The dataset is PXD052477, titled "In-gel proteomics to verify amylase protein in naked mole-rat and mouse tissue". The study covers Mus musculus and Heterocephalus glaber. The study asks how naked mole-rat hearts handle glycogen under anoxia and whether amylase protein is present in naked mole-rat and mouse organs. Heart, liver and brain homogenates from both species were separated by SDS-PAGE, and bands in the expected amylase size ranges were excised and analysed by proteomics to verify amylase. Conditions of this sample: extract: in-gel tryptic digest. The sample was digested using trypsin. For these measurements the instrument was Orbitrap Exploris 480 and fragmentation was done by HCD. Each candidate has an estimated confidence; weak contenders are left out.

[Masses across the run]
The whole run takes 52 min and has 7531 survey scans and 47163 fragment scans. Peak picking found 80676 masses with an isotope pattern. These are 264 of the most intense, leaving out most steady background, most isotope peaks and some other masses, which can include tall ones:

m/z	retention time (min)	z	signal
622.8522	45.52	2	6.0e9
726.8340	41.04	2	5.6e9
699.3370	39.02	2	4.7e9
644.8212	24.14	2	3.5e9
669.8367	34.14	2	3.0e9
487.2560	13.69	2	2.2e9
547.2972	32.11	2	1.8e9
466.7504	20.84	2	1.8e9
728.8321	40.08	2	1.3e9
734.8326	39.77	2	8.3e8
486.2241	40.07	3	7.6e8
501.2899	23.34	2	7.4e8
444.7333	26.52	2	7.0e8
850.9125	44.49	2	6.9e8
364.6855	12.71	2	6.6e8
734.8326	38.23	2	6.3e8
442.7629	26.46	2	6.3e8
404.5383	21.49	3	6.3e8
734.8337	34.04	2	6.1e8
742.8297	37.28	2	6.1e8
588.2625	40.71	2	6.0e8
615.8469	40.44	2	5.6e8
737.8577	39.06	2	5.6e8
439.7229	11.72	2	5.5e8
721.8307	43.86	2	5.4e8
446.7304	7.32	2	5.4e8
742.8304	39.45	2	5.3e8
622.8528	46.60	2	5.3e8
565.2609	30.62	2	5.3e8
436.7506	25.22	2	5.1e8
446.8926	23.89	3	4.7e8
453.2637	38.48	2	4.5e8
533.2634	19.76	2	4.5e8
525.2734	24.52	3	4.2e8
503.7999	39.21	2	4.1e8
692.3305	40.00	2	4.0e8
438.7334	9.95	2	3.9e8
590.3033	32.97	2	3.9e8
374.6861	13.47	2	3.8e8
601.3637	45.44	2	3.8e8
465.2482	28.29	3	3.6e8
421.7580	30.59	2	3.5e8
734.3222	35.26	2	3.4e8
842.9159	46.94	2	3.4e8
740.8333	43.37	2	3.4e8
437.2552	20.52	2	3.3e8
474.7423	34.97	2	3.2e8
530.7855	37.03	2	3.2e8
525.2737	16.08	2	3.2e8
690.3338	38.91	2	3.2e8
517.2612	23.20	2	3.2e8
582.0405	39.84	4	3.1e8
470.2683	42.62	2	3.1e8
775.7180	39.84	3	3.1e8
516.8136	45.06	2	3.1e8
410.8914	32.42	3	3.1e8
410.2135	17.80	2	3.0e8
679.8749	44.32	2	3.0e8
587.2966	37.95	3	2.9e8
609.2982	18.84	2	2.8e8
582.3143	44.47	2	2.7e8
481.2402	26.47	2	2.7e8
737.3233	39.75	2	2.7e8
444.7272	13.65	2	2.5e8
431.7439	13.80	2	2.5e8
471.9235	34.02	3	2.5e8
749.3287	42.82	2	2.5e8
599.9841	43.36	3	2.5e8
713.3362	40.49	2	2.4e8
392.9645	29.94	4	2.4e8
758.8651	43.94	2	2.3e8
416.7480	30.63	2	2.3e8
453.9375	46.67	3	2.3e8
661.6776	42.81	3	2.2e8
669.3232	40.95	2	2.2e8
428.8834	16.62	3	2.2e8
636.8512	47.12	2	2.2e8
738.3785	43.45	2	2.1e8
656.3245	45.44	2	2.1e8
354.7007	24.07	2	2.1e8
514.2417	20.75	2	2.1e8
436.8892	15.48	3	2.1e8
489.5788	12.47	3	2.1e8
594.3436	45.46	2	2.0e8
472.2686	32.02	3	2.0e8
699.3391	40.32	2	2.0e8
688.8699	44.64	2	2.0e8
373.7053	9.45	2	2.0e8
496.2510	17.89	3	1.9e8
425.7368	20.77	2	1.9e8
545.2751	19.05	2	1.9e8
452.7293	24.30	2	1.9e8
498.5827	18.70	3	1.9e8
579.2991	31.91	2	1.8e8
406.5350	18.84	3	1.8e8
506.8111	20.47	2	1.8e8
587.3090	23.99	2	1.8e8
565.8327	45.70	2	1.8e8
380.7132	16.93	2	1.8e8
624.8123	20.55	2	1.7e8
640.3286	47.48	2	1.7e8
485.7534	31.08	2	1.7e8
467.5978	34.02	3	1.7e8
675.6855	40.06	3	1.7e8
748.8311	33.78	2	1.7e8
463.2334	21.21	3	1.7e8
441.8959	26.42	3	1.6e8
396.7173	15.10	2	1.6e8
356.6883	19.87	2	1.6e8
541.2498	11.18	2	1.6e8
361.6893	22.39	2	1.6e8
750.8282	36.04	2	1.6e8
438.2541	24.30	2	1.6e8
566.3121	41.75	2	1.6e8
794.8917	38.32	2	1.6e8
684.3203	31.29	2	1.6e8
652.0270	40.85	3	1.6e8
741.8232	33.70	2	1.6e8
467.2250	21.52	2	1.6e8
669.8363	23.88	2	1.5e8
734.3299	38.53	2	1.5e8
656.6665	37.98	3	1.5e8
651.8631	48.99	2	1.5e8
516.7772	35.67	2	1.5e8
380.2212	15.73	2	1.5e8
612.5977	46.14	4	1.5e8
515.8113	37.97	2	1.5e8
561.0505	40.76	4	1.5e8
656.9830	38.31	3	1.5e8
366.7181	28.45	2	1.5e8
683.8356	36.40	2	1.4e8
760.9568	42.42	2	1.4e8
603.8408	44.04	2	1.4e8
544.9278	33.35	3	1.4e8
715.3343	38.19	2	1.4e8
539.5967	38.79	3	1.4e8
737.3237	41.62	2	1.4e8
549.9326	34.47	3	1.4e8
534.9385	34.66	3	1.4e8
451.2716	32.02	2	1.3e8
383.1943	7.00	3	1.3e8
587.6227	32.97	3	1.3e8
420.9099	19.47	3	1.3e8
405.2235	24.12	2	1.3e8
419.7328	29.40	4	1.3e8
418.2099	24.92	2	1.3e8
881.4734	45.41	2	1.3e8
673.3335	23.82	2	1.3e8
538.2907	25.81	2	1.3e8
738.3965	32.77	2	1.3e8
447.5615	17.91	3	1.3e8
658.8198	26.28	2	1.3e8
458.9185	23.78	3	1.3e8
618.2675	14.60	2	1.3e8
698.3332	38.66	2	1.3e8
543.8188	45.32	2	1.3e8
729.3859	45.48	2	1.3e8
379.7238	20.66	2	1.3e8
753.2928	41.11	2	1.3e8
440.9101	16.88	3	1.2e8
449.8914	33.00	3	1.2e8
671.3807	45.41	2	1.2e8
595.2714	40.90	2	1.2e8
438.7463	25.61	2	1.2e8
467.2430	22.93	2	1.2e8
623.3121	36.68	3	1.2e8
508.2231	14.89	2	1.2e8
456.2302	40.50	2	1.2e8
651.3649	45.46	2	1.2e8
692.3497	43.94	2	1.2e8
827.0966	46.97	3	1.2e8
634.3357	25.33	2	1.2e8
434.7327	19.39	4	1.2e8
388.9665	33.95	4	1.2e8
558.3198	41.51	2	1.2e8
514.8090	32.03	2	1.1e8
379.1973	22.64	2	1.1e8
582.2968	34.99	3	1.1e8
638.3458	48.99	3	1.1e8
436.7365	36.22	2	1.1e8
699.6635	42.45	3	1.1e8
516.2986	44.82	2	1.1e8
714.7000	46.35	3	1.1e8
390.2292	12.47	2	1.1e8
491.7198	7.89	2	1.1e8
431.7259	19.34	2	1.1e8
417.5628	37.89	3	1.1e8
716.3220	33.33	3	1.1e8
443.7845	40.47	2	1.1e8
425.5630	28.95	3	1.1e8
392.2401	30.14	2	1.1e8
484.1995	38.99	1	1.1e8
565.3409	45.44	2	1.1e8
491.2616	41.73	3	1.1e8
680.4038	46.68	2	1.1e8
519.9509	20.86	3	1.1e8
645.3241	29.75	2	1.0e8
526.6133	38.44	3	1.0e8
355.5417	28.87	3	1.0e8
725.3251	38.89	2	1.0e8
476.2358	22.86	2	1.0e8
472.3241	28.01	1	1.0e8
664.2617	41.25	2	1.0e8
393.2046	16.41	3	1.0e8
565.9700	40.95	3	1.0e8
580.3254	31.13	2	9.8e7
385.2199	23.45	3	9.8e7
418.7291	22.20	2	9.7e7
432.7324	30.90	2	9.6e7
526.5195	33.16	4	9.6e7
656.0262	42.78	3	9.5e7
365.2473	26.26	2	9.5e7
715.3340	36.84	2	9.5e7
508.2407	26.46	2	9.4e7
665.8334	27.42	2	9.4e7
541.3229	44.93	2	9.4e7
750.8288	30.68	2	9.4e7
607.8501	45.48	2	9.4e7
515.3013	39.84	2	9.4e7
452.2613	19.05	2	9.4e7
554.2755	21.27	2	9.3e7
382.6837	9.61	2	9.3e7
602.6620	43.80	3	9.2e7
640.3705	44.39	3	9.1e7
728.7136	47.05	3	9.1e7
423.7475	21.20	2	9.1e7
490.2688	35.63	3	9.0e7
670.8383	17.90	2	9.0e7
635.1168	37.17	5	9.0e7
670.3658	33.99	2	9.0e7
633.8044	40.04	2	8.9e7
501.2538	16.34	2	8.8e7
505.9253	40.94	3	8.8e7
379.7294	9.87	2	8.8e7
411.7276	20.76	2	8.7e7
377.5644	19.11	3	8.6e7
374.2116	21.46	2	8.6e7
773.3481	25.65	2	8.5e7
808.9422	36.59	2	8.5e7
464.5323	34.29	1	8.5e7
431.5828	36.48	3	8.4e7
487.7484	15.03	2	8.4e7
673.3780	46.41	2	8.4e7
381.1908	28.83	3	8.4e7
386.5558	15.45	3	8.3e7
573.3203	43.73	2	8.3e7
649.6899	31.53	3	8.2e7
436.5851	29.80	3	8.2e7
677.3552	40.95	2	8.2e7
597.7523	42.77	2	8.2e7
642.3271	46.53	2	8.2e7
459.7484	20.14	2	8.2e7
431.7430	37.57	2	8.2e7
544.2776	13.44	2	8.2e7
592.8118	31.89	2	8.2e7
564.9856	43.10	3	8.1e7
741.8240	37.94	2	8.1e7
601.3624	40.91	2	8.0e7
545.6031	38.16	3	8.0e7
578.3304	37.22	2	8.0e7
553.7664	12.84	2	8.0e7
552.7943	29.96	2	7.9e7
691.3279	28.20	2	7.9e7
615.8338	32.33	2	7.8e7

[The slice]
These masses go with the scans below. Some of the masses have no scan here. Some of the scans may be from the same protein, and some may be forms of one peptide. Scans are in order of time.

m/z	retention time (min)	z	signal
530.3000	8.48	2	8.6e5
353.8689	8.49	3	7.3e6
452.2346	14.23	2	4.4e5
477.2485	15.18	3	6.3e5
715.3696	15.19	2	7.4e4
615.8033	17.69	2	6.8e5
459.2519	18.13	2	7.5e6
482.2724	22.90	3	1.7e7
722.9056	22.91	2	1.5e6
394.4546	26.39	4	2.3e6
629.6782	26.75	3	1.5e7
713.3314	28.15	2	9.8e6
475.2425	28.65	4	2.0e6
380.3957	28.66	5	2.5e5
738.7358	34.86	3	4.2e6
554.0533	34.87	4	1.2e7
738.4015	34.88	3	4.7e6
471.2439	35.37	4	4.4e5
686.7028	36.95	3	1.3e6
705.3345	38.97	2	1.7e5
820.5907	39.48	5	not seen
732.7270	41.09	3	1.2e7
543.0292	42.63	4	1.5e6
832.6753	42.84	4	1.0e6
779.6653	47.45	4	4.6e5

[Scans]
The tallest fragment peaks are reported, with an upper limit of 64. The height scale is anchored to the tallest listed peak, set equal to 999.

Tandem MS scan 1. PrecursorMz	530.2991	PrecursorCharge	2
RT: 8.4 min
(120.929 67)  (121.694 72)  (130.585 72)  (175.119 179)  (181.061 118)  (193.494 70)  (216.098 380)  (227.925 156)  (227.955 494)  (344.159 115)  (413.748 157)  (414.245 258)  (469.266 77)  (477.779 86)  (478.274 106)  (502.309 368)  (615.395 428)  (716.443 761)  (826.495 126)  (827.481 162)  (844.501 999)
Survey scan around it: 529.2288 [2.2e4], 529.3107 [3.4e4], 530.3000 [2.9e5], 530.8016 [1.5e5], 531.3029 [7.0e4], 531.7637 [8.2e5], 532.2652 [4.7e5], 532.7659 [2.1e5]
Annotation: 175.119 y1 +R | 502.309 y4 +AQK | 615.395 y5 +L | 716.443 y6 +T | 844.501 y7 +Q | 216.098 b2 +SQ | 344.159 b3 +Q | 414.245 y3-NH3 | 826.495 y7-H2O | 827.481 y7-NH3 | 413.748 y7-H2O 2+ | 477.779 y8-H2O 2+ | 478.274 y8-NH3 2+
Rank 1: SQQTLAQKR - 99%

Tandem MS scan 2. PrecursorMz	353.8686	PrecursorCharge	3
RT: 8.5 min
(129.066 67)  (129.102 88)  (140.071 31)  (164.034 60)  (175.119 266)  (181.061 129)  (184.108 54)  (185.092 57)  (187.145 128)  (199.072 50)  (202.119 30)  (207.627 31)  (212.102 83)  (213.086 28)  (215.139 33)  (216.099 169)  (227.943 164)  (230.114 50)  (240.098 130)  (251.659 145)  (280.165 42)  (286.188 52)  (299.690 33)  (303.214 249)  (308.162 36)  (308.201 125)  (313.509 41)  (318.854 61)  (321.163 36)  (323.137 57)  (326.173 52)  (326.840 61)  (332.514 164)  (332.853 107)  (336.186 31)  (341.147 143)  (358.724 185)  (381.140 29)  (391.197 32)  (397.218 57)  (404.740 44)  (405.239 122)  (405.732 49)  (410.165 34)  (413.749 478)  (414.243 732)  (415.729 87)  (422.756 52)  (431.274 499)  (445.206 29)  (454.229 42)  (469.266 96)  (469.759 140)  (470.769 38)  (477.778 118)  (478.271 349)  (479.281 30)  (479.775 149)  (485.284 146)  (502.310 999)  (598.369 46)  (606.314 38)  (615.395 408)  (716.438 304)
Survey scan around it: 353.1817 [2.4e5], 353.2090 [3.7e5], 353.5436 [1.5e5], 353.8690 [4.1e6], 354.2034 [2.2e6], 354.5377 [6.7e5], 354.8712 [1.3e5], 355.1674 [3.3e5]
Same neutral mass as scan 1, at another charge and at about the same time. Recurring here: that scan's b2, y1, y4, y5 and y6.
Annotation: 175.119 y1 +R | 303.214 y2 +K | 431.274 y3 +Q | 502.310 y4 +A | 251.659 y4 2+ | 615.395 y5 +L | 308.201 y5 2+ | 716.438 y6 +T | 358.724 y6 2+ | 422.756 y7 2+ +Q | 216.099 b2 +SQ | 445.206 b4 +QT | 286.188 y2-NH3 | 414.243 y3-NH3 | 207.627 y3-NH3 2+ | 485.284 y4-NH3 | 598.369 y5-NH3 | 299.690 y5-NH3 2+ | 413.749 y7-H2O 2+ | 477.778 y8-H2O 2+ | 478.271 y8-NH3 2+ | 199.072 b2-NH3 | 187.145 int. TL-CO | 202.119 int. QT-CO | 212.102 int. QT-H2O | 215.139 int. TL | 230.114 int. QT
Rank 1: SQQTLAQKR - 99%

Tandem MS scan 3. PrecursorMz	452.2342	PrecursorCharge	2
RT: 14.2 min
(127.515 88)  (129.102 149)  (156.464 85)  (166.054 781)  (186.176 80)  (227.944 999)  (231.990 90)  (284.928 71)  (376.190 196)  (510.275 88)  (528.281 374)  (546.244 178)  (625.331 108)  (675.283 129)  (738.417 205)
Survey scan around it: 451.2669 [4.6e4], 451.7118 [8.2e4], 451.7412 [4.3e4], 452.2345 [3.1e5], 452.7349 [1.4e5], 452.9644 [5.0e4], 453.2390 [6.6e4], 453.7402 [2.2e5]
Annotation: 166.054 y1 +M(ox) | 376.190 y3 +PI | 528.281 b5 | 625.331 b6 +P | 738.417 b7 +I
Rank 1: KAQ(deam)AQPIM(ox) - 35%; alternatively KAQAQ(deam)PIM(ox) - 30%

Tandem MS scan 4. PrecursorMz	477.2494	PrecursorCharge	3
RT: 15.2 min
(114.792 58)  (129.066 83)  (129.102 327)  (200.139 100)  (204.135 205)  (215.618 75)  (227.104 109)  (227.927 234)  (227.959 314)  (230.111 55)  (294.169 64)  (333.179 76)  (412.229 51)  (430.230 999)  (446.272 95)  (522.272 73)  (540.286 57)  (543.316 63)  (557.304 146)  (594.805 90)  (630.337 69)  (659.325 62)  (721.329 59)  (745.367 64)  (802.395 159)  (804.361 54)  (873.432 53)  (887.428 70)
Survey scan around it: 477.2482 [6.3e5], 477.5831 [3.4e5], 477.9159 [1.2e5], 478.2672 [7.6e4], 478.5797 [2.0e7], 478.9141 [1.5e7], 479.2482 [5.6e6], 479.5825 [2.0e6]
Annotation: 204.135 y2 +GK | 333.179 y3 +E | 430.230 y4 +P | 215.618 y4 2+ | 543.316 y5 +I | 745.367 y7 +DS | 802.395 y8 +G | 873.432 y9 +A | 200.139 b2 +AK | 557.304 b6 | 887.428 b10 | 129.102 y1-H2O | 129.066 int. GA | 227.104 int. PE
Rank 1: AKGATQAGDSIPEGK - 99%

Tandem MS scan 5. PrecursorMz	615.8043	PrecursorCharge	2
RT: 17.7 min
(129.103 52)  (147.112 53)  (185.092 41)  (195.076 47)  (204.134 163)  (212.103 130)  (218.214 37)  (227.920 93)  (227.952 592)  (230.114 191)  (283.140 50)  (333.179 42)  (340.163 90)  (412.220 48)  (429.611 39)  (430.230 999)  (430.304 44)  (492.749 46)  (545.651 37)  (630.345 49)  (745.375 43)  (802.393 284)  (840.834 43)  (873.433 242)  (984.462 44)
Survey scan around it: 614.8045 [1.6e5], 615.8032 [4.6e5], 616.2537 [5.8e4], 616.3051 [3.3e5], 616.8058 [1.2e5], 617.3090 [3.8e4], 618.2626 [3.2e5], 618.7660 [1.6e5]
Relative to scan 4, the neutral mass is about 199.13 Da lighter. Recurring here: scan 4's y2, y3, y4, y7, y8 and y9.
Annotation: 147.112 y1 +K | 204.134 y2 +G | 333.179 y3 +E | 430.230 y4 +P | 630.345 y6 +SI | 745.375 y7 +D | 802.393 y8 +G | 873.433 y9 +A | 230.114 b3 +GAT | 129.103 y1-H2O | 412.220 y4-H2O | 984.462 y10-NH3 | 212.103 b3-H2O | 340.163 b4-H2O
Rank 1: GATQAGDSIPEGK - 99%

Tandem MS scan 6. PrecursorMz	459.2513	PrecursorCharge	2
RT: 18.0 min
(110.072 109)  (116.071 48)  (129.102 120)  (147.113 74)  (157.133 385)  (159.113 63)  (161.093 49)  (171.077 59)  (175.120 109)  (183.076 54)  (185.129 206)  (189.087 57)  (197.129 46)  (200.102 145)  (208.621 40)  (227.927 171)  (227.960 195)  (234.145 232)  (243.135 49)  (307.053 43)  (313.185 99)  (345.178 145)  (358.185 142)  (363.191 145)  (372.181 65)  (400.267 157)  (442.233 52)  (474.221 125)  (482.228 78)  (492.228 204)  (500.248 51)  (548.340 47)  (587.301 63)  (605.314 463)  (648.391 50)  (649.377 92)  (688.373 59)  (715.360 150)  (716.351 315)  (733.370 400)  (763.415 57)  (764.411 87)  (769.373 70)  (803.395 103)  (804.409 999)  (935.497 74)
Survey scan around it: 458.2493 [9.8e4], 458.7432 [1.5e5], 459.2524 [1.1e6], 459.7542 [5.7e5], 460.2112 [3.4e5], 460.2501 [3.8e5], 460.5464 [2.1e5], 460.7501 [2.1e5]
Annotation: 147.113 y1 +K | 234.145 y2 +S | 363.191 y3 +E | 492.228 y4 +E | 605.314 y5 +L | 733.370 y6 +Q | 804.409 y7 +A | 185.129 b2 +IA | 313.185 b3 +Q | 129.102 y1-H2O | 345.178 y3-H2O | 474.221 y4-H2O | 587.301 y5-H2O | 715.360 y6-H2O | 716.351 y6-NH3 | 358.185 y6-H2O 2+ | 157.133 a2 | 200.102 int. AQ | 243.135 int. LE
Rank 1: IAQLEESK - 99%

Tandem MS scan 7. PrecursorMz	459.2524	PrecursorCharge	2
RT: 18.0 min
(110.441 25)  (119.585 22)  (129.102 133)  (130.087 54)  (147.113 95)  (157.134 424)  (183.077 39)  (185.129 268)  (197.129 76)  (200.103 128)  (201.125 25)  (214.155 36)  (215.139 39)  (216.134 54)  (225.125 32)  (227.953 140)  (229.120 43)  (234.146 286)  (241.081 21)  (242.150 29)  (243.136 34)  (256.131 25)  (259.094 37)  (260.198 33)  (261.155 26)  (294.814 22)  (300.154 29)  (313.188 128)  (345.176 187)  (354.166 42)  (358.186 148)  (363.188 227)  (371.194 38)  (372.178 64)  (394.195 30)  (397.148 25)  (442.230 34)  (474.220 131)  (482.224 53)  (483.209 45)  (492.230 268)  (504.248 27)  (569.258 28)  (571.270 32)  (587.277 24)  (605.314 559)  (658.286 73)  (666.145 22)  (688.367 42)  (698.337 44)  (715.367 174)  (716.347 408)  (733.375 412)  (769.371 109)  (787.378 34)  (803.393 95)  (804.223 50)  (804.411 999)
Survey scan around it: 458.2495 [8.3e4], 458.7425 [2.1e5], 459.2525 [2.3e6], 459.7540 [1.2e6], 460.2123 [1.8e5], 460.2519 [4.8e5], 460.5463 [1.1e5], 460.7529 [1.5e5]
The same precursor as scan 6 and at about the same time. Shared peaks include scan 6's b3, y1, y2, y3, y4, y5, y6 and y7.
Annotation: 147.113 y1 +K | 234.146 y2 +S | 363.188 y3 +E | 492.230 y4 +E | 605.314 y5 +L | 733.375 y6 +Q | 804.411 y7 +A | 185.129 b2 +IA | 313.188 b3 +Q | 129.102 y1-H2O | 130.087 y1-NH3 | 216.134 y2-H2O | 345.176 y3-H2O | 474.220 y4-H2O | 715.367 y6-H2O | 716.347 y6-NH3 | 358.186 y6-H2O 2+ | 787.378 y7-NH3 | 394.195 y7-NH3 2+ | 157.134 a2 | 200.103 int. AQ | 214.155 int. QL-CO | 215.139 int. LE-CO | 225.125 int. LE-H2O | 241.081 int. EE-H2O | 242.150 int. QL | 243.136 int. LE | 259.094 int. EE | 354.166 int. LEE-H2O | 371.194 int. QLE | 372.178 int. LEE | 442.230 int. AQLE
Rank 1: IAQLEESK - 99%

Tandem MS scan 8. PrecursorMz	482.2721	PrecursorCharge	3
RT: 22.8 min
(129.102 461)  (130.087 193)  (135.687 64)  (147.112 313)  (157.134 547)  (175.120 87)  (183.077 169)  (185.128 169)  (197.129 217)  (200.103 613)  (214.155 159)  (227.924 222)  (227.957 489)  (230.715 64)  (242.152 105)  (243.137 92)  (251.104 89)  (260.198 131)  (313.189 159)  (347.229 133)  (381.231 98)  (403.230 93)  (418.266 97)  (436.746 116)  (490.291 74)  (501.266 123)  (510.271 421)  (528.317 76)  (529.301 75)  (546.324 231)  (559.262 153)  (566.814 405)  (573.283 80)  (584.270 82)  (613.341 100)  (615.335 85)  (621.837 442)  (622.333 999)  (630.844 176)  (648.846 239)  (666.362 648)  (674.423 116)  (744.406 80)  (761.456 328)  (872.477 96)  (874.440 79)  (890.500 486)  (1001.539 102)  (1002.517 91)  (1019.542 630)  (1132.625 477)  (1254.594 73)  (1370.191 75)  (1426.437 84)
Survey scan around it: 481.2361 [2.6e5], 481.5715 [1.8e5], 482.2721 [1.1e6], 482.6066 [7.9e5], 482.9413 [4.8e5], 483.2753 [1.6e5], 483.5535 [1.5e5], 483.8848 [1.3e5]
Relative to scan 7, this peptide measures about 527.30 Da heavier. Shared peaks include scan 7's b2, b3 and y1. Shifted by that mass: that scan's y2 to 761.456 (y7 here), y3 to 890.500 (y8 here), y4 to 1019.542 (y9 here), y5 to 1132.625 (y10 here).
Annotation: 147.112 y1 +K | 260.198 y2 +I | 347.229 y3 +S | 418.266 y4 +A | 546.324 y5 +Q | 674.423 y6 +K | 761.456 y7 +S | 381.231 y7 2+ | 890.500 y8 +E | 1019.542 y9 +E | 510.271 y9 2+ | 1132.625 y10 +L | 566.814 y10 2+ | 630.844 y11 2+ +Q | 666.362 y12 2+ +A | 185.128 b2 +IA | 313.189 b3 +Q | 129.102 y1-H2O | 130.087 y1-NH3 | 528.317 y5-H2O | 529.301 y5-NH3 | 872.477 y8-H2O | 436.746 y8-H2O 2+ | 1001.539 y9-H2O | 1002.517 y9-NH3 | 501.266 y9-H2O 2+ | 621.837 y11-H2O 2+ | 622.333 y11-NH3 2+ | 157.134 a2 | 200.103 int. AQ | 214.155 int. QL-CO | 242.152 int. QL
Rank 1: IAQLEESKQASIK - 99%

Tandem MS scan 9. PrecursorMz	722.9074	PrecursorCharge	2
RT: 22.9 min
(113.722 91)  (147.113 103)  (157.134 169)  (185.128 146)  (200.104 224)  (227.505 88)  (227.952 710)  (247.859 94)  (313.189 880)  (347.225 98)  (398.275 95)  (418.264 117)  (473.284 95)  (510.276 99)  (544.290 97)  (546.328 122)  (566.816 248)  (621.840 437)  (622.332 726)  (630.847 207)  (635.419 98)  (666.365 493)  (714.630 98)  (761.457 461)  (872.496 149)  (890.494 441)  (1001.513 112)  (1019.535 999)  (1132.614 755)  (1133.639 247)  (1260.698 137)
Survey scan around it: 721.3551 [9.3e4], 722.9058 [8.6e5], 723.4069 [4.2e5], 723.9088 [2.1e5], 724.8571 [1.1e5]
Same neutral mass as scan 8, at another charge and at about the same time. The peaks in common include that scan's y7, y8, y9, y9 2+, y10, y10 2+, y11 2+ and y12 2+.
Annotation: 147.113 y1 +K | 347.225 y3 +SI | 418.264 y4 +A | 546.328 y5 +Q | 761.457 y7 +SK | 890.494 y8 +E | 1019.535 y9 +E | 510.276 y9 2+ | 1132.614 y10 +L | 566.816 y10 2+ | 1260.698 y11 +Q | 630.847 y11 2+ | 666.365 y12 2+ +A | 185.128 b2 +IA | 313.189 b3 +Q | 872.496 y8-H2O | 1001.513 y9-H2O | 621.840 y11-H2O 2+ | 622.332 y11-NH3 2+ | 157.134 a2 | 200.104 int. AQ
Rank 1: IAQLEESKQASIK - 99%

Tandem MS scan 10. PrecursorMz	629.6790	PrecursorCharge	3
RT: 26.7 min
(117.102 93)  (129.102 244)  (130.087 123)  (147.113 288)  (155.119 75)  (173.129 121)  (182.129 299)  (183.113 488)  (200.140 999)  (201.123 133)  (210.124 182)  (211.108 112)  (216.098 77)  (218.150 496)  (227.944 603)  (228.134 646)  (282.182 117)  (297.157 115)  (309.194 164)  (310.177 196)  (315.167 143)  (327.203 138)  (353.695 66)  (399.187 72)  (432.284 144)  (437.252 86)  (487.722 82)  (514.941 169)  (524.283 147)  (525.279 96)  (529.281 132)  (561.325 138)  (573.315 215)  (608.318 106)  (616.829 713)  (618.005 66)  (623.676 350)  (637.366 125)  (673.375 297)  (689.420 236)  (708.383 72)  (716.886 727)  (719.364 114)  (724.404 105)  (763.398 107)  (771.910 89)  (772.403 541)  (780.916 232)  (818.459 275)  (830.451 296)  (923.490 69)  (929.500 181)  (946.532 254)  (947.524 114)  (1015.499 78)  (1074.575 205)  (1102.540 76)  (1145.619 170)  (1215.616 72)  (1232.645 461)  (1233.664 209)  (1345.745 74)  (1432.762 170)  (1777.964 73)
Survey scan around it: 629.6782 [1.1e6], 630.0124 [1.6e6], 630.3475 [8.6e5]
Annotation: 147.113 y1 +K | 218.150 y2 +A | 432.284 y4 +TI | 561.325 y5 +E | 689.420 y6 +K | 818.459 y7 +E | 1074.575 y9 +QQ | 1145.619 y10 +A | 573.315 y10 2+ | 1232.645 y11 +S | 616.829 y11 2+ | 1345.745 y12 +I | 673.375 y12 2+ | 1432.762 y13 +S | 716.886 y13 2+ | 780.916 y14 2+ +Q | 830.451 y15 2+ +V | 228.134 b2 +QV | 327.203 b3 +V | 129.102 y1-H2O | 130.087 y1-NH3 | 201.123 y2-NH3 | 929.500 y8-NH3 | 529.281 y9-NH3 2+ | 1215.616 y11-NH3 | 608.318 y11-NH3 2+ | 771.910 y14-H2O 2+ | 772.403 y14-NH3 2+ | 210.124 b2-H2O | 211.108 b2-NH3 | 309.194 b3-H2O | 310.177 b3-NH3 | 437.252 b4-H2O | 524.283 b5-H2O | 637.366 b6-H2O | 724.404 b7-H2O | 923.490 b9-H2O | 200.140 a2 | 623.676 parent-H2O 3+ | 216.098 int. QS | 297.157 int. VQS-H2O | 315.167 int. VQS
Rank 1: QVVQSISAQQEKETIAK - 99%

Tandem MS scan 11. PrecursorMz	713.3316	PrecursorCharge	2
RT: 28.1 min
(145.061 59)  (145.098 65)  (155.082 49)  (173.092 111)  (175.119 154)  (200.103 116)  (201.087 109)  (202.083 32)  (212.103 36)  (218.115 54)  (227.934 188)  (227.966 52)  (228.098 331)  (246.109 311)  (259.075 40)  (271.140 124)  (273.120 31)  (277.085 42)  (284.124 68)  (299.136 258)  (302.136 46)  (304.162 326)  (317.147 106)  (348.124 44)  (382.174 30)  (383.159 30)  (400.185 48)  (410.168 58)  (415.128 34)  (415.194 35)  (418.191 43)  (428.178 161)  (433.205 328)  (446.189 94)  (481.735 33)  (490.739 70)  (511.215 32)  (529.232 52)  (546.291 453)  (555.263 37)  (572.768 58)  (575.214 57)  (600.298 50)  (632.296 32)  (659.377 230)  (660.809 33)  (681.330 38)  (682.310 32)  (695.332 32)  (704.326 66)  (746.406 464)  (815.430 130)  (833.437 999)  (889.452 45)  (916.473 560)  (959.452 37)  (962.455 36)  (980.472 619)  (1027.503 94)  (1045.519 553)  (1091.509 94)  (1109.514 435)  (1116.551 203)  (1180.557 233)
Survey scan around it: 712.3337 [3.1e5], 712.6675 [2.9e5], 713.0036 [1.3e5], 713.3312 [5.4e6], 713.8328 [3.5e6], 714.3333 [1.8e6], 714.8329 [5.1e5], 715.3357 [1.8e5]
Annotation: 175.119 y1 +R | 304.162 y2 +E | 433.205 y3 +E | 546.291 y4 +L | 659.377 y5 +I | 746.406 y6 +S | 833.437 y7 +S | 980.472 y8 +M(ox) | 490.739 y8 2+ | 1109.514 y9 +E | 555.263 y9 2+ | 1180.557 y10 +A | 145.061 b2 +SG | 246.109 b3 +T | 317.147 b4 +A | 446.189 b5 +E | 415.194 y3-H2O | 815.430 y7-H2O | 916.473 y8-CH4SO | 962.455 y8-H2O | 481.735 y8-H2O 2+ | 1045.519 y9-CH4SO | 1091.509 y9-H2O | 1116.551 y10-CH4SO | 632.296 y11-H2O 2+ | 660.809 y12-H2O 2+ | 228.098 b3-H2O | 299.136 b4-H2O | 428.178 b5-H2O | 575.214 b6-H2O | 218.115 a3 | 418.191 a5 | 681.330 parent-CH4SO 2+ | 704.326 parent-H2O 2+ | 145.098 int. TA-CO | 155.082 int. TA-H2O | 173.092 int. TA | 201.087 int. AE | 259.075 int. EM(ox)-H2O | 277.085 int. EM(ox) | 284.124 int. TAE-H2O | 302.136 int. TAE | 348.124 int. AEM(ox)
Rank 1: SGTAEM(ox)SSILEER - 99%

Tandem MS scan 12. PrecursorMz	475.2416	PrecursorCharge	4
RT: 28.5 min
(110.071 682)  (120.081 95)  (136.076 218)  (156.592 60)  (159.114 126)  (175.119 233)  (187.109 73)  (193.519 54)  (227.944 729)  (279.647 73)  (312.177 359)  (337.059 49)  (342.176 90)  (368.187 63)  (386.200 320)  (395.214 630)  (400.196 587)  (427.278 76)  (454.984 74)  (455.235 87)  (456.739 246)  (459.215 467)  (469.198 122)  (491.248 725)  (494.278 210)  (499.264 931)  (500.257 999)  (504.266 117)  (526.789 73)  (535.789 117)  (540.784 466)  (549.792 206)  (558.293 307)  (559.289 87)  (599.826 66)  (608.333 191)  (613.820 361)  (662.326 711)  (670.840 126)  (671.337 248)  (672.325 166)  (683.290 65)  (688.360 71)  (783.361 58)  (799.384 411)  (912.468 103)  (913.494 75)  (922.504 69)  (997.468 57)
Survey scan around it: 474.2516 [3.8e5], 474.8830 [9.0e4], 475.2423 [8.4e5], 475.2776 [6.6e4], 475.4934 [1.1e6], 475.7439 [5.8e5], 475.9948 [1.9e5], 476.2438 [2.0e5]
Annotation: 175.119 y1 +R | 312.177 y2 +H | 156.592 y2 2+ | 459.215 y3 +M(ox) | 279.647 y4 2+ +V | 672.325 y5 +N | 499.264 b4 | 662.326 b5 +Y | 799.384 b6 +H | 400.196 b6 2+ | 912.468 b7 +I | 456.739 b7 2+ | 500.257 b8 2+ +S | 549.792 b9 2+ +V | 613.820 b10 2+ +Q | 670.840 b11 2+ +N | 395.214 y3-CH4SO | 783.361 y6-NH3 | 491.248 b8-H2O 2+ | 540.784 b9-H2O 2+ | 159.114 int. SV-CO | 187.109 int. SV | 342.176 int. VQN | 110.071 imm. H | 136.076 imm. Y
Rank 1: NRLDYHISVQNVM(ox)HR - 99%

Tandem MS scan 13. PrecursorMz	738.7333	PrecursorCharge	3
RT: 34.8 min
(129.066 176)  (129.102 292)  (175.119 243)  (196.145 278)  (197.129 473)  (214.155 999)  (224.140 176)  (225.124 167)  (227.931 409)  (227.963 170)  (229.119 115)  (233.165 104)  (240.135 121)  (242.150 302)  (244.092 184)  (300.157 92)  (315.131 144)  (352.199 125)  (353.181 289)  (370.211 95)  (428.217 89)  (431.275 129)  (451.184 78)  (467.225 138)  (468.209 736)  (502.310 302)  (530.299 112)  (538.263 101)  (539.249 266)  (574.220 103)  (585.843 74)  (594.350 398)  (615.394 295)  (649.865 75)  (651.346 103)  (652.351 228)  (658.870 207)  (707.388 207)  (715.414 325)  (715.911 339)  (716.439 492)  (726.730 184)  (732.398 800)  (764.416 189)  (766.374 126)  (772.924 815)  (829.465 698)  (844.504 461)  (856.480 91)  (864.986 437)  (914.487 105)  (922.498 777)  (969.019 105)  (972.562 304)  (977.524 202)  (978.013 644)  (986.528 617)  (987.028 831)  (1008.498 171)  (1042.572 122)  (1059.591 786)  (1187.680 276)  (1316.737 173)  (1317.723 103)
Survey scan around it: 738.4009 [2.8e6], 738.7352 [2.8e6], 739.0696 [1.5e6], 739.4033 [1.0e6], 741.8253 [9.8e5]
Annotation: 175.119 y1 +R | 431.275 y3 +QK | 502.310 y4 +A | 615.394 y5 +L | 716.439 y6 +T | 844.504 y7 +Q | 972.562 y8 +Q | 1059.591 y9 +S | 530.299 y9 2+ | 1187.680 y10 +K | 594.350 y10 2+ | 1316.737 y11 +E | 658.870 y11 2+ | 715.414 y12 2+ +L | 772.924 y13 2+ +D | 829.465 y14 2+ +I | 864.986 y15 2+ +A | 922.498 y16 2+ +D | 986.528 y17 2+ +Q | 242.150 b2 +QI | 370.211 b3 +Q | 1042.572 y9-NH3 | 585.843 y10-NH3 2+ | 649.865 y11-H2O 2+ | 764.416 y13-NH3 2+ | 856.480 y15-NH3 2+ | 977.524 y17-H2O 2+ | 978.013 y17-NH3 2+ | 224.140 b2-H2O | 225.124 b2-NH3 | 352.199 b3-H2O | 353.181 b3-NH3 | 467.225 b4-H2O | 468.209 b4-NH3 | 538.263 b5-H2O | 539.249 b5-NH3 | 651.346 b6-H2O | 766.374 b7-H2O | 1008.498 b9-H2O | 214.155 a2 | 732.398 parent-H2O 3+ | 229.119 int. ID | 244.092 int. QD | 300.157 int. DAI | 315.131 int. QDA | 428.217 int. IQDA | 652.351 b6-H2O iso1 | 715.911 y12 2+ iso1 | 987.028 y17 2+ iso1
Rank 1: QIQDAIDLEKSQQTLAQKR at M+1 - 99%

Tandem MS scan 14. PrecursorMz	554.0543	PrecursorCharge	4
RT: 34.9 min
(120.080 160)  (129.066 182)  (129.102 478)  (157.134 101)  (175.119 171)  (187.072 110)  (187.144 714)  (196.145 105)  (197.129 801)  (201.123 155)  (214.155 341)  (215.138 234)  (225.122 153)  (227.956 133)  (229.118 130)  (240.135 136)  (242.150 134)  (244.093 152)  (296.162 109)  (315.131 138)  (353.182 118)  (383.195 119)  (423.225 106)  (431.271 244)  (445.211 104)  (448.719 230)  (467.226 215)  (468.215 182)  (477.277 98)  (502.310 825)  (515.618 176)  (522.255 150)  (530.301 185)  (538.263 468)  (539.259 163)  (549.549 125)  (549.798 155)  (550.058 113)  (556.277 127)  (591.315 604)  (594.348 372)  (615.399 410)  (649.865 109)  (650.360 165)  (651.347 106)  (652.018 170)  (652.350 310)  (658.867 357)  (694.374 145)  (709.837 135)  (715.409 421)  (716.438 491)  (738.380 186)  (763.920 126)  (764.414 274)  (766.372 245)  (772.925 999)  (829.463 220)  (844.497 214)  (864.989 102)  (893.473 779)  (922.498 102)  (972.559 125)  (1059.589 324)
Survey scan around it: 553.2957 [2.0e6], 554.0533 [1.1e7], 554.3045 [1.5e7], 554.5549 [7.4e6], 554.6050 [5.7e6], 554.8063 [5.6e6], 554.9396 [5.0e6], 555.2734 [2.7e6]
Compared with scan 2, the neutral mass is about 1153.60 Da heavier. Shared peaks include scan 2's y1, y3, y4, y5 and y6.
Annotation: 175.119 y1 +R | 431.271 y3 +QK | 502.310 y4 +A | 615.399 y5 +L | 716.438 y6 +T | 844.497 y7 +Q | 972.559 y8 +Q | 1059.589 y9 +S | 530.301 y9 2+ | 594.348 y10 2+ +K | 658.867 y11 2+ +E | 715.409 y12 2+ +L | 477.277 y12 3+ | 772.925 y13 2+ +D | 515.618 y13 3+ | 829.463 y14 2+ +I | 864.989 y15 2+ +A | 922.498 y16 2+ +D | 242.150 b2 +QI | 556.277 b5 +QDA | 649.865 y11-H2O 2+ | 650.360 y11-NH3 2+ | 763.920 y13-H2O 2+ | 764.414 y13-NH3 2+ | 225.122 b2-NH3 | 353.182 b3-NH3 | 467.226 b4-H2O | 468.215 b4-NH3 | 538.263 b5-H2O | 651.347 b6-H2O | 766.372 b7-H2O | 214.155 a2 | 549.549 parent-H2O 4+ | 549.798 parent-NH3 4+ | 187.072 int. DA | 187.144 int. TL-CO | 197.129 int. TL-H2O | 201.123 int. ID-CO | 215.138 int. TL | 229.118 int. ID | 244.093 int. QD | 315.131 int. QDA
Rank 1: QIQDAIDLEKSQQTLAQKR - 99%

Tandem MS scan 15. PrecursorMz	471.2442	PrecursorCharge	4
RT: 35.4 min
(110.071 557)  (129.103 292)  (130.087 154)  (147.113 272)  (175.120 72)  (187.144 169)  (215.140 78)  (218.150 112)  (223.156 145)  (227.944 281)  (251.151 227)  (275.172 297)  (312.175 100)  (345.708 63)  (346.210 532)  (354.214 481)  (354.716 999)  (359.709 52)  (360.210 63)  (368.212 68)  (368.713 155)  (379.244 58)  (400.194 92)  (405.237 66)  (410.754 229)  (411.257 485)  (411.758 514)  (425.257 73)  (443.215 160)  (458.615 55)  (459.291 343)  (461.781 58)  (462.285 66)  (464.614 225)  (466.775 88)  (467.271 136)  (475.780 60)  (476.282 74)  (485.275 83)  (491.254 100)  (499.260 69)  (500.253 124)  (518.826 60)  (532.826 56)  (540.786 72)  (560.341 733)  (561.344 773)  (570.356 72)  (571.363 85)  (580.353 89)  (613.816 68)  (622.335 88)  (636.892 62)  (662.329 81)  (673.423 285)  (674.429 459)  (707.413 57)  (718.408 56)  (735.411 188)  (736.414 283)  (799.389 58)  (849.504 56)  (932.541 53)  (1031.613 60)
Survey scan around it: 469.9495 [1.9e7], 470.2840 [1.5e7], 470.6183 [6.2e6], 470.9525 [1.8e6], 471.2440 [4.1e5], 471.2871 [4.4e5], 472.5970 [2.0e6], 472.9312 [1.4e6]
Relative to scan 12, this peptide measures about 15.99 Da lighter. The peaks in common include that scan's b4, b5, b6, b6 2+, b8 2+, b10 2+, y1 and y2. Shifted by that mass: scan 12's y3 to 443.215.
Annotation: 175.120 y1 +R | 312.175 y2 +H | 443.215 y3 +M | 499.260 b4 | 662.329 b5 +Y | 799.389 b6 +H | 400.194 b6 2+ | 500.253 b8 2+ +IS | 613.816 b10 2+ +VQ | 491.254 b8-H2O 2+ | 540.786 b9-H2O 2+ | 110.071 imm. H
Rank 1: NRLDYHISVQNVMHR - 90%

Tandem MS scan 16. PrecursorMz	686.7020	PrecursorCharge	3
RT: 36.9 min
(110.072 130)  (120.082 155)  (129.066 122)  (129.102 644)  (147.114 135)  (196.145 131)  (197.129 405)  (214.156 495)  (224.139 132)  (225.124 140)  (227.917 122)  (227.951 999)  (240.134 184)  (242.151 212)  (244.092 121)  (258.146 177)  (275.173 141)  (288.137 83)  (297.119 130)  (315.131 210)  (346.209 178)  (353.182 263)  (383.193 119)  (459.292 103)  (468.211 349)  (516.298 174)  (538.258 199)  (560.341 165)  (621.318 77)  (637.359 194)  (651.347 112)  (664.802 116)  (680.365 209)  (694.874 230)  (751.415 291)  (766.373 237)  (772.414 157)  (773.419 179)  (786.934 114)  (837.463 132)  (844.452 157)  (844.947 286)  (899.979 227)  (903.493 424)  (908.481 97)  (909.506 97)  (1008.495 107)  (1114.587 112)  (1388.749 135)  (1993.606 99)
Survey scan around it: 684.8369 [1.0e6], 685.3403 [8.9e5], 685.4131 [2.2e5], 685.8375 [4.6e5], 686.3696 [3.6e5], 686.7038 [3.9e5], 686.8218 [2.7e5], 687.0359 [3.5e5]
Annotation: 147.114 y1 +K | 275.173 y2 +Q | 346.209 y3 +A | 459.292 y4 +L | 560.341 y5 +T | 903.493 y8 +SQQ | 516.298 y9 2+ +K | 637.359 y11 2+ +LE | 1388.749 y12 +D | 694.874 y12 2+ | 751.415 y13 2+ +I | 786.934 y14 2+ +A | 844.452 y15 2+ +D | 908.481 y16 2+ +Q | 242.151 b2 +QI | 621.318 b11 2+ | 129.102 y1-H2O | 258.146 y2-NH3 | 224.139 b2-H2O | 225.124 b2-NH3 | 353.182 b3-NH3 | 468.211 b4-NH3 | 538.258 b5-H2O | 651.347 b6-H2O | 766.373 b7-H2O | 1008.495 b9-H2O | 214.156 a2 | 680.365 parent-H2O 3+ | 244.092 int. QD | 315.131 int. QDA | 844.947 y15 2+ iso1
Rank 1: QIQDAIDLEKSQQTLAQK at M+1 - 99%

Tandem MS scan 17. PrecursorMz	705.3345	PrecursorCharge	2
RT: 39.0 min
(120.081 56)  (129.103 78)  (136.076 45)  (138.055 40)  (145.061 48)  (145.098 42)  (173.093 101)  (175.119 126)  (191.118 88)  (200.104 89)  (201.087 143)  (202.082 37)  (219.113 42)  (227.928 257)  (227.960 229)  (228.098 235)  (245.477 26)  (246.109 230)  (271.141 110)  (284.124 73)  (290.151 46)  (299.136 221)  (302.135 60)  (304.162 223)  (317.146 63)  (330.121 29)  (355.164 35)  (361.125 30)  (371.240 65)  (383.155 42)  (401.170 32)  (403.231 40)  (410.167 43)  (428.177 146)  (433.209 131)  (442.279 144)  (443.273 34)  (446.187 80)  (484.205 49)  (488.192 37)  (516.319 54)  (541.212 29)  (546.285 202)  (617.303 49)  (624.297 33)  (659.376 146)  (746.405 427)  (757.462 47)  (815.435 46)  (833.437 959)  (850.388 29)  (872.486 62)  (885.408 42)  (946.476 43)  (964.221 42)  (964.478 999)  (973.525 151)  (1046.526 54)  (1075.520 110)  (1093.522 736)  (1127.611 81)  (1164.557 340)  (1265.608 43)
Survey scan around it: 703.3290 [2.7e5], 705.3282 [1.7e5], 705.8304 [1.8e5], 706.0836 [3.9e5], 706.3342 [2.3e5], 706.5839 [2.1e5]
Against scan 11, the neutral mass is about 15.99 Da lighter. The peaks in common include that scan's b5, y1, y2, y3, y4, y5, y6 and y7. Moved by the same mass: that scan's y8 to 964.478, y9 to 1093.522, y10 to 1164.557.
Annotation: 175.119 y1 +R | 304.162 y2 +E | 433.209 y3 +E | 546.285 y4 +L | 659.376 y5 +I | 746.405 y6 +S | 833.437 y7 +S | 964.478 y8 +M | 1093.522 y9 +E | 1164.557 y10 +A | 1265.608 y11 +T | 145.061 b2 +SG | 246.109 b3 +T | 317.146 b4 +A | 446.187 b5 +E | 815.435 y7-H2O | 946.476 y8-H2O | 1075.520 y9-H2O | 624.297 y11-H2O 2+ | 228.098 b3-H2O | 299.136 b4-H2O | 428.177 b5-H2O | 145.098 int. TA-CO | 173.093 int. TA | 201.087 int. AE | 284.124 int. TAE-H2O | 302.135 int. TAE
Rank 1: SGTAEMSSILEER - 99%

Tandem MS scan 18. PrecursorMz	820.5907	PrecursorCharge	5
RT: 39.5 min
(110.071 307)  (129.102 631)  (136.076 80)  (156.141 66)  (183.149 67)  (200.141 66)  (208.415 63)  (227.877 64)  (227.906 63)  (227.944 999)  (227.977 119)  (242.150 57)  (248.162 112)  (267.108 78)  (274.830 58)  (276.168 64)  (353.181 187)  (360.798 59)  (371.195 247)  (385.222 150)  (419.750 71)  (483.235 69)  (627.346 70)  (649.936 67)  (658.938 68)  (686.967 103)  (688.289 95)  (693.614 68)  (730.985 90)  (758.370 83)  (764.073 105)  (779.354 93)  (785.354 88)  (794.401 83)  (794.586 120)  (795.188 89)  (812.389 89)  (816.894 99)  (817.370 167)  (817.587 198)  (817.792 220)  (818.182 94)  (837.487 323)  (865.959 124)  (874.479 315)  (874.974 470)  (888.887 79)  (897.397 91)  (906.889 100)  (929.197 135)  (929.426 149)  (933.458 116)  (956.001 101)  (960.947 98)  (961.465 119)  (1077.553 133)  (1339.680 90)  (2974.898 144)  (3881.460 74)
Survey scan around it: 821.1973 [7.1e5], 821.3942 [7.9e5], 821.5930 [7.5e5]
Annotation: none made
Rank 1: unidentified

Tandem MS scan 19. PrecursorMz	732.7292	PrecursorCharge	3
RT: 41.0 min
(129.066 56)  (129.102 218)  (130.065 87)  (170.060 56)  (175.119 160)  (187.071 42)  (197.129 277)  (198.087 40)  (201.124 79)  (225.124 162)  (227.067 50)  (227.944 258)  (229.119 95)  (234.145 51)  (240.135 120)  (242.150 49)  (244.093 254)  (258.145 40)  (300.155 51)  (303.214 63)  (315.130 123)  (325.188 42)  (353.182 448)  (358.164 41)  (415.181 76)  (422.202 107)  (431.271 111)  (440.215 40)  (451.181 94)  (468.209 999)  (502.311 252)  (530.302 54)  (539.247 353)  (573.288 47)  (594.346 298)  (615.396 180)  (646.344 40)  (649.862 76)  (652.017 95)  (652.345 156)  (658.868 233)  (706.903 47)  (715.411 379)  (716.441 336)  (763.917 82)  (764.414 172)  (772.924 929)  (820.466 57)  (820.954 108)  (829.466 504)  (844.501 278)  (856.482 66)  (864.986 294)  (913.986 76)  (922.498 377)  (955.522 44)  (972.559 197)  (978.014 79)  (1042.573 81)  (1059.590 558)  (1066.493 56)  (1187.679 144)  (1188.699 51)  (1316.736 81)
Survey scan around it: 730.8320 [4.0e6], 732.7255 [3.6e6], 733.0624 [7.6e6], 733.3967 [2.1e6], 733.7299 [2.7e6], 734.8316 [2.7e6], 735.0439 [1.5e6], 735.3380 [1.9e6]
Compared with scan 14, the neutral mass is about 17.02 Da lighter. Recurring here: that scan's y9 2+, y10 2+, y11 2+, y12 2+, y13 2+, y14 2+, y15 2+ and y16 2+. Moved by the same mass: scan 14's b2 to 225.124, b5 to 539.247.
Annotation: 175.119 y1 +R | 303.214 y2 +K | 431.271 y3 +Q | 502.311 y4 +A | 615.396 y5 +L | 716.441 y6 +T | 844.501 y7 +Q | 972.559 y8 +Q | 1059.590 y9 +S | 530.302 y9 2+ | 1187.679 y10 +K | 594.346 y10 2+ | 1316.736 y11 +E | 658.868 y11 2+ | 715.411 y12 2+ +L | 772.924 y13 2+ +D | 829.466 y14 2+ +I | 864.986 y15 2+ +A | 922.498 y16 2+ +D | 225.124 b2 +(pyro)-QI | 353.182 b3 +Q | 468.209 b4 +D | 539.247 b5 +A | 1042.573 y9-NH3 | 649.862 y11-H2O 2+ | 706.903 y12-NH3 2+ | 763.917 y13-H2O 2+ | 764.414 y13-NH3 2+ | 820.466 y14-H2O 2+ | 820.954 y14-NH3 2+ | 913.986 y16-NH3 2+ | 978.014 y17-NH3 2+ | 451.181 b4-NH3 | 197.129 a2 | 325.188 a3 | 440.215 a4 | 187.071 int. DA | 201.124 int. ID-CO | 229.119 int. ID | 240.135 int. EK-H2O | 242.150 int. IQ | 244.093 int. QD | 258.145 int. EK | 300.155 int. DAI | 315.130 int. QDA | 358.164 int. DLE | 415.181 int. DAID
Rank 1: (pyro)-QIQDAIDLEKSQQTLAQKR - 99%

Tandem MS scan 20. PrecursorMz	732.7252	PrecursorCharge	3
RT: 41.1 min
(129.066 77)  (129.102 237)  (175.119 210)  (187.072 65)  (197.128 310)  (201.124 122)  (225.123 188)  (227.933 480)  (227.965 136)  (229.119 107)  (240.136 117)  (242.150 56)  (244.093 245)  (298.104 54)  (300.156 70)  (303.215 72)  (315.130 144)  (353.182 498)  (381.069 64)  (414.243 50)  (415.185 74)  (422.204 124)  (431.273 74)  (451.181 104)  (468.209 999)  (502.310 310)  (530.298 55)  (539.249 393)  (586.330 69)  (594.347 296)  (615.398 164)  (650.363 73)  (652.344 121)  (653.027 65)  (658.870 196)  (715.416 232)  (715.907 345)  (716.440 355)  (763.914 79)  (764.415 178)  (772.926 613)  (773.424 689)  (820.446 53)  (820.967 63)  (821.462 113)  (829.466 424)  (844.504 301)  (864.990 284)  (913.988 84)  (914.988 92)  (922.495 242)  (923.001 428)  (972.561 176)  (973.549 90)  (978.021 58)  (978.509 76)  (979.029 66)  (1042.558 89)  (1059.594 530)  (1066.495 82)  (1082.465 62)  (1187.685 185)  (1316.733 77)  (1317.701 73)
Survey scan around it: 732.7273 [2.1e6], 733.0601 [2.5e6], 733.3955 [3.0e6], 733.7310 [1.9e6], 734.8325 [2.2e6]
The same precursor as scan 19 and at about the same time. Shared peaks include scan 19's y10 2+, y11, y11 2+, y12 2+, y13 2+, y14 2+, y15 2+ and y16 2+.
Annotation: 175.119 y1 +R | 303.215 y2 +K | 431.273 y3 +Q | 502.310 y4 +A | 615.398 y5 +L | 716.440 y6 +T | 844.504 y7 +Q | 972.561 y8 +Q | 1059.594 y9 +S | 530.298 y9 2+ | 1187.685 y10 +K | 594.347 y10 2+ | 1316.733 y11 +E | 658.870 y11 2+ | 715.416 y12 2+ +L | 772.926 y13 2+ +D | 829.466 y14 2+ +I | 864.990 y15 2+ +A | 922.495 y16 2+ +D | 225.123 b2 +(pyro)-QI | 353.182 b3 +Q | 468.209 b4 +D | 539.249 b5 +A | 414.243 y3-NH3 | 1042.558 y9-NH3 | 650.363 y11-NH3 2+ | 763.914 y13-H2O 2+ | 764.415 y13-NH3 2+ | 913.988 y16-NH3 2+ | 978.021 y17-NH3 2+ | 451.181 b4-NH3 | 197.128 a2 | 187.072 int. DA | 201.124 int. ID-CO | 229.119 int. ID | 242.150 int. IQ | 244.093 int. QD | 300.156 int. DAI | 315.130 int. QDA | 415.185 int. DAID | 773.424 y13 2+ iso1 | 923.001 y16 2+ iso1
Rank 1: (pyro)-QIQDAIDLEKSQQTLAQKR - 99%

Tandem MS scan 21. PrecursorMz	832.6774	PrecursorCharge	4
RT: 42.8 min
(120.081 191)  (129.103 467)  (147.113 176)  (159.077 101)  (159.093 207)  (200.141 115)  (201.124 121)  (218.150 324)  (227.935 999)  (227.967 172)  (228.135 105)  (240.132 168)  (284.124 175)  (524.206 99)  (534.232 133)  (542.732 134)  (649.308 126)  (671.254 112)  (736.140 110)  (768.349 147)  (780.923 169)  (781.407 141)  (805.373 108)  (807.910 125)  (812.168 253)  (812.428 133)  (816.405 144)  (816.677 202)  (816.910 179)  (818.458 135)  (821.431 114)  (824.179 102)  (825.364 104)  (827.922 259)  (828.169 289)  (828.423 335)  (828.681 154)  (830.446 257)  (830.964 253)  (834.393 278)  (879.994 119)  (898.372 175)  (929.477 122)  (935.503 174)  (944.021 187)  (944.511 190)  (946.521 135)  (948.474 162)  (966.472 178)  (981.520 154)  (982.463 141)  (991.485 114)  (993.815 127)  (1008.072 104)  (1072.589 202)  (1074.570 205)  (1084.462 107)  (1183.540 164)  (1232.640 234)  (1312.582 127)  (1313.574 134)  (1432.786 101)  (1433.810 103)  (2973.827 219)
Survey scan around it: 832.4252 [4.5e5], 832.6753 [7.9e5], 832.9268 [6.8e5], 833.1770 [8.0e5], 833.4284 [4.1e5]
Annotation: 147.113 y1 +K | 218.150 y2 +A | 818.458 y7 | 946.521 y8 +Q | 1074.570 y9 +Q | 1232.640 y11 +SA | 1432.786 y13 +SI | 780.923 y14 2+ +Q | 830.446 y15 2+ +V | 879.994 y16 2+ +V | 944.021 y17 2+ +Q | 1008.072 y18 2+ +K | 1072.589 y19 2+ +E | 524.206 b4 | 671.254 b5 +M(ox) | 898.372 b7 +IN | 1084.462 b8 +W | 542.732 b8 2+ | 1183.540 b9 +V | 1312.582 b10 +E | 834.393 b13 2+ +KQV | 991.485 b16 2+ +VQS | 129.103 y1-H2O | 200.141 y2-H2O | 201.124 y2-NH3 | 929.477 y8-NH3 | 821.431 y15-H2O 2+ | 935.503 y17-NH3 2+ | 982.463 b16-H2O 2+ | 827.922 parent-H2O 4+ | 828.169 parent-NH3 4+ | 159.077 int. SA | 228.135 int. IN | 159.093 imm. W | 828.423 parent-NH3 4+ iso1 | 828.681 parent-NH3 4+ iso2
Rank 1: EQEHM(ox)INWVEKQVVQSISAQQEKETIAK at M+1 - 98%

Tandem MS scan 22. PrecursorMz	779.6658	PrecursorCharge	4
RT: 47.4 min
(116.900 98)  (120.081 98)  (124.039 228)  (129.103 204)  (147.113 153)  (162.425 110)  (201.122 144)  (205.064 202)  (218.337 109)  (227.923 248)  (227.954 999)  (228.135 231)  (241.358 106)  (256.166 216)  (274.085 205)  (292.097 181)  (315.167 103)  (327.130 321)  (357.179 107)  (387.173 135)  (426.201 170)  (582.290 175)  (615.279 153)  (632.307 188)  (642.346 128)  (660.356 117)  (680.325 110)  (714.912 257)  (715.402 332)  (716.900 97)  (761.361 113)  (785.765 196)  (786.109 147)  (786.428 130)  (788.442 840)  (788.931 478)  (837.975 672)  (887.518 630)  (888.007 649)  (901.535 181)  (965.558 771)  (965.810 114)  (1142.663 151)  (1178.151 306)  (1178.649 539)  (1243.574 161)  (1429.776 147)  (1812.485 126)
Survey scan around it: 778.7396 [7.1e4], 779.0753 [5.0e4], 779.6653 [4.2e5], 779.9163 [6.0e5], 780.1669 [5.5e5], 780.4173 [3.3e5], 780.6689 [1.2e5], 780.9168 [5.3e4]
Annotation: 147.113 y1 +K | 660.356 y6 | 788.442 y7 +K | 901.535 y8 +I | 714.912 y13 2+ | 837.975 y15 2+ +VF | 887.518 y16 2+ +V | 965.558 y18 2+ +GV | 1178.151 y22 2+ | 785.765 y22 3+ | 205.064 b2 +GM(ox) | 292.097 b3 +S | 632.307 b6 +LNL | 761.361 b7 +E | 1243.574 b12 | 129.103 y1-H2O | 642.346 y6-H2O | 274.085 b3-H2O | 387.173 b4-H2O | 615.279 b6-NH3 | 201.122 int. SL | 228.135 int. LN | 256.166 int. VGV | 315.167 int. SLN | 327.130 int. PDN | 357.179 int. NLE | 426.201 int. PDNV | 582.290 int. PDNVGV | 120.081 imm. F | 1178.649 y22 2+ iso1
Rank 1: GM(ox)SLNLEPDNVGVVVFGNDKLIKEGDIVK - 90%

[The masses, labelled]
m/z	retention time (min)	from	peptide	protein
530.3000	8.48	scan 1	SQQTLAQKR	Atp5f1
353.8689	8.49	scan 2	SQQTLAQKR	Atp5f1
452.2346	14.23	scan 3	KAQ(deam)AQPIM(ox) (only a guess)	Atp5f1, if the peptide is right
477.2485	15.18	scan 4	AKGATQAGDSIPEGK	Tmx2
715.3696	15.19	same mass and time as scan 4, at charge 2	AKGATQAGDSIPEGK	Tmx2
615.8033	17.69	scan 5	GATQAGDSIPEGK	Tmx2
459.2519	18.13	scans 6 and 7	IAQLEESK	Atp5f1
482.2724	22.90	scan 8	IAQLEESKQASIK	Atp5f1
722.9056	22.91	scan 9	IAQLEESKQASIK	Atp5f1
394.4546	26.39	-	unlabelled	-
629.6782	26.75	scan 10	QVVQSISAQQEKETIAK	Atp5f1
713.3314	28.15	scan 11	SGTAEM(ox)SSILEER	Atp5a1
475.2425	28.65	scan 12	NRLDYHISVQNVM(ox)HR	Atp5f1
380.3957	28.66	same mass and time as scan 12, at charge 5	NRLDYHISVQNVM(ox)HR	Atp5f1
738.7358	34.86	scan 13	QIQDAIDLEKSQQTLAQKR at M+1	Atp5f1
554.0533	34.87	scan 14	QIQDAIDLEKSQQTLAQKR	Atp5f1
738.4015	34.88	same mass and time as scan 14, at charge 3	QIQDAIDLEKSQQTLAQKR	Atp5f1
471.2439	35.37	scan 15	NRLDYHISVQNVMHR	Atp5f1
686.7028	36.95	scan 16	QIQDAIDLEKSQQTLAQK at M+1	Atp5f1
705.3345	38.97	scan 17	SGTAEMSSILEER	Atp5a1
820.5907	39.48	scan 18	unlabelled	-
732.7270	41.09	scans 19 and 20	(pyro)-QIQDAIDLEKSQQTLAQKR	Atp5f1
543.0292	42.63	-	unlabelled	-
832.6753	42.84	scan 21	EQEHM(ox)INWVEKQVVQSISAQQEKETIAK at M+1	Atp5f1
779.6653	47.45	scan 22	GM(ox)SLNLEPDNVGVVVFGNDKLIKEGDIVK	Atp5a1

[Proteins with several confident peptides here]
- Scans 1, 2, 6, 7, 8, 9, 10, 12, 13, 14, 15, 16, 19, 20 and 21: 8 peptides of ATP synthase subunit b (Atp5f1, A0AAX6THN7, Heterocephalus glaber). These scans cover residues 144-175, 207-221 and 223-250 of its 268 residues. Scan 3 may belong here too.
- Scans 4 and 5: 2 peptides of Thioredoxin-related transmembrane protein 2 (Tmx2, G5BLK0, Heterocephalus glaber). These scans cover residues 264-278 of its 281 residues.
- Scans 11, 17 and 22: 2 peptides of ATP synthase subunit alpha (Atp5a1, G5BL81, Heterocephalus glaber). These scans cover residues 46-58 and 104-132 of its 553 residues.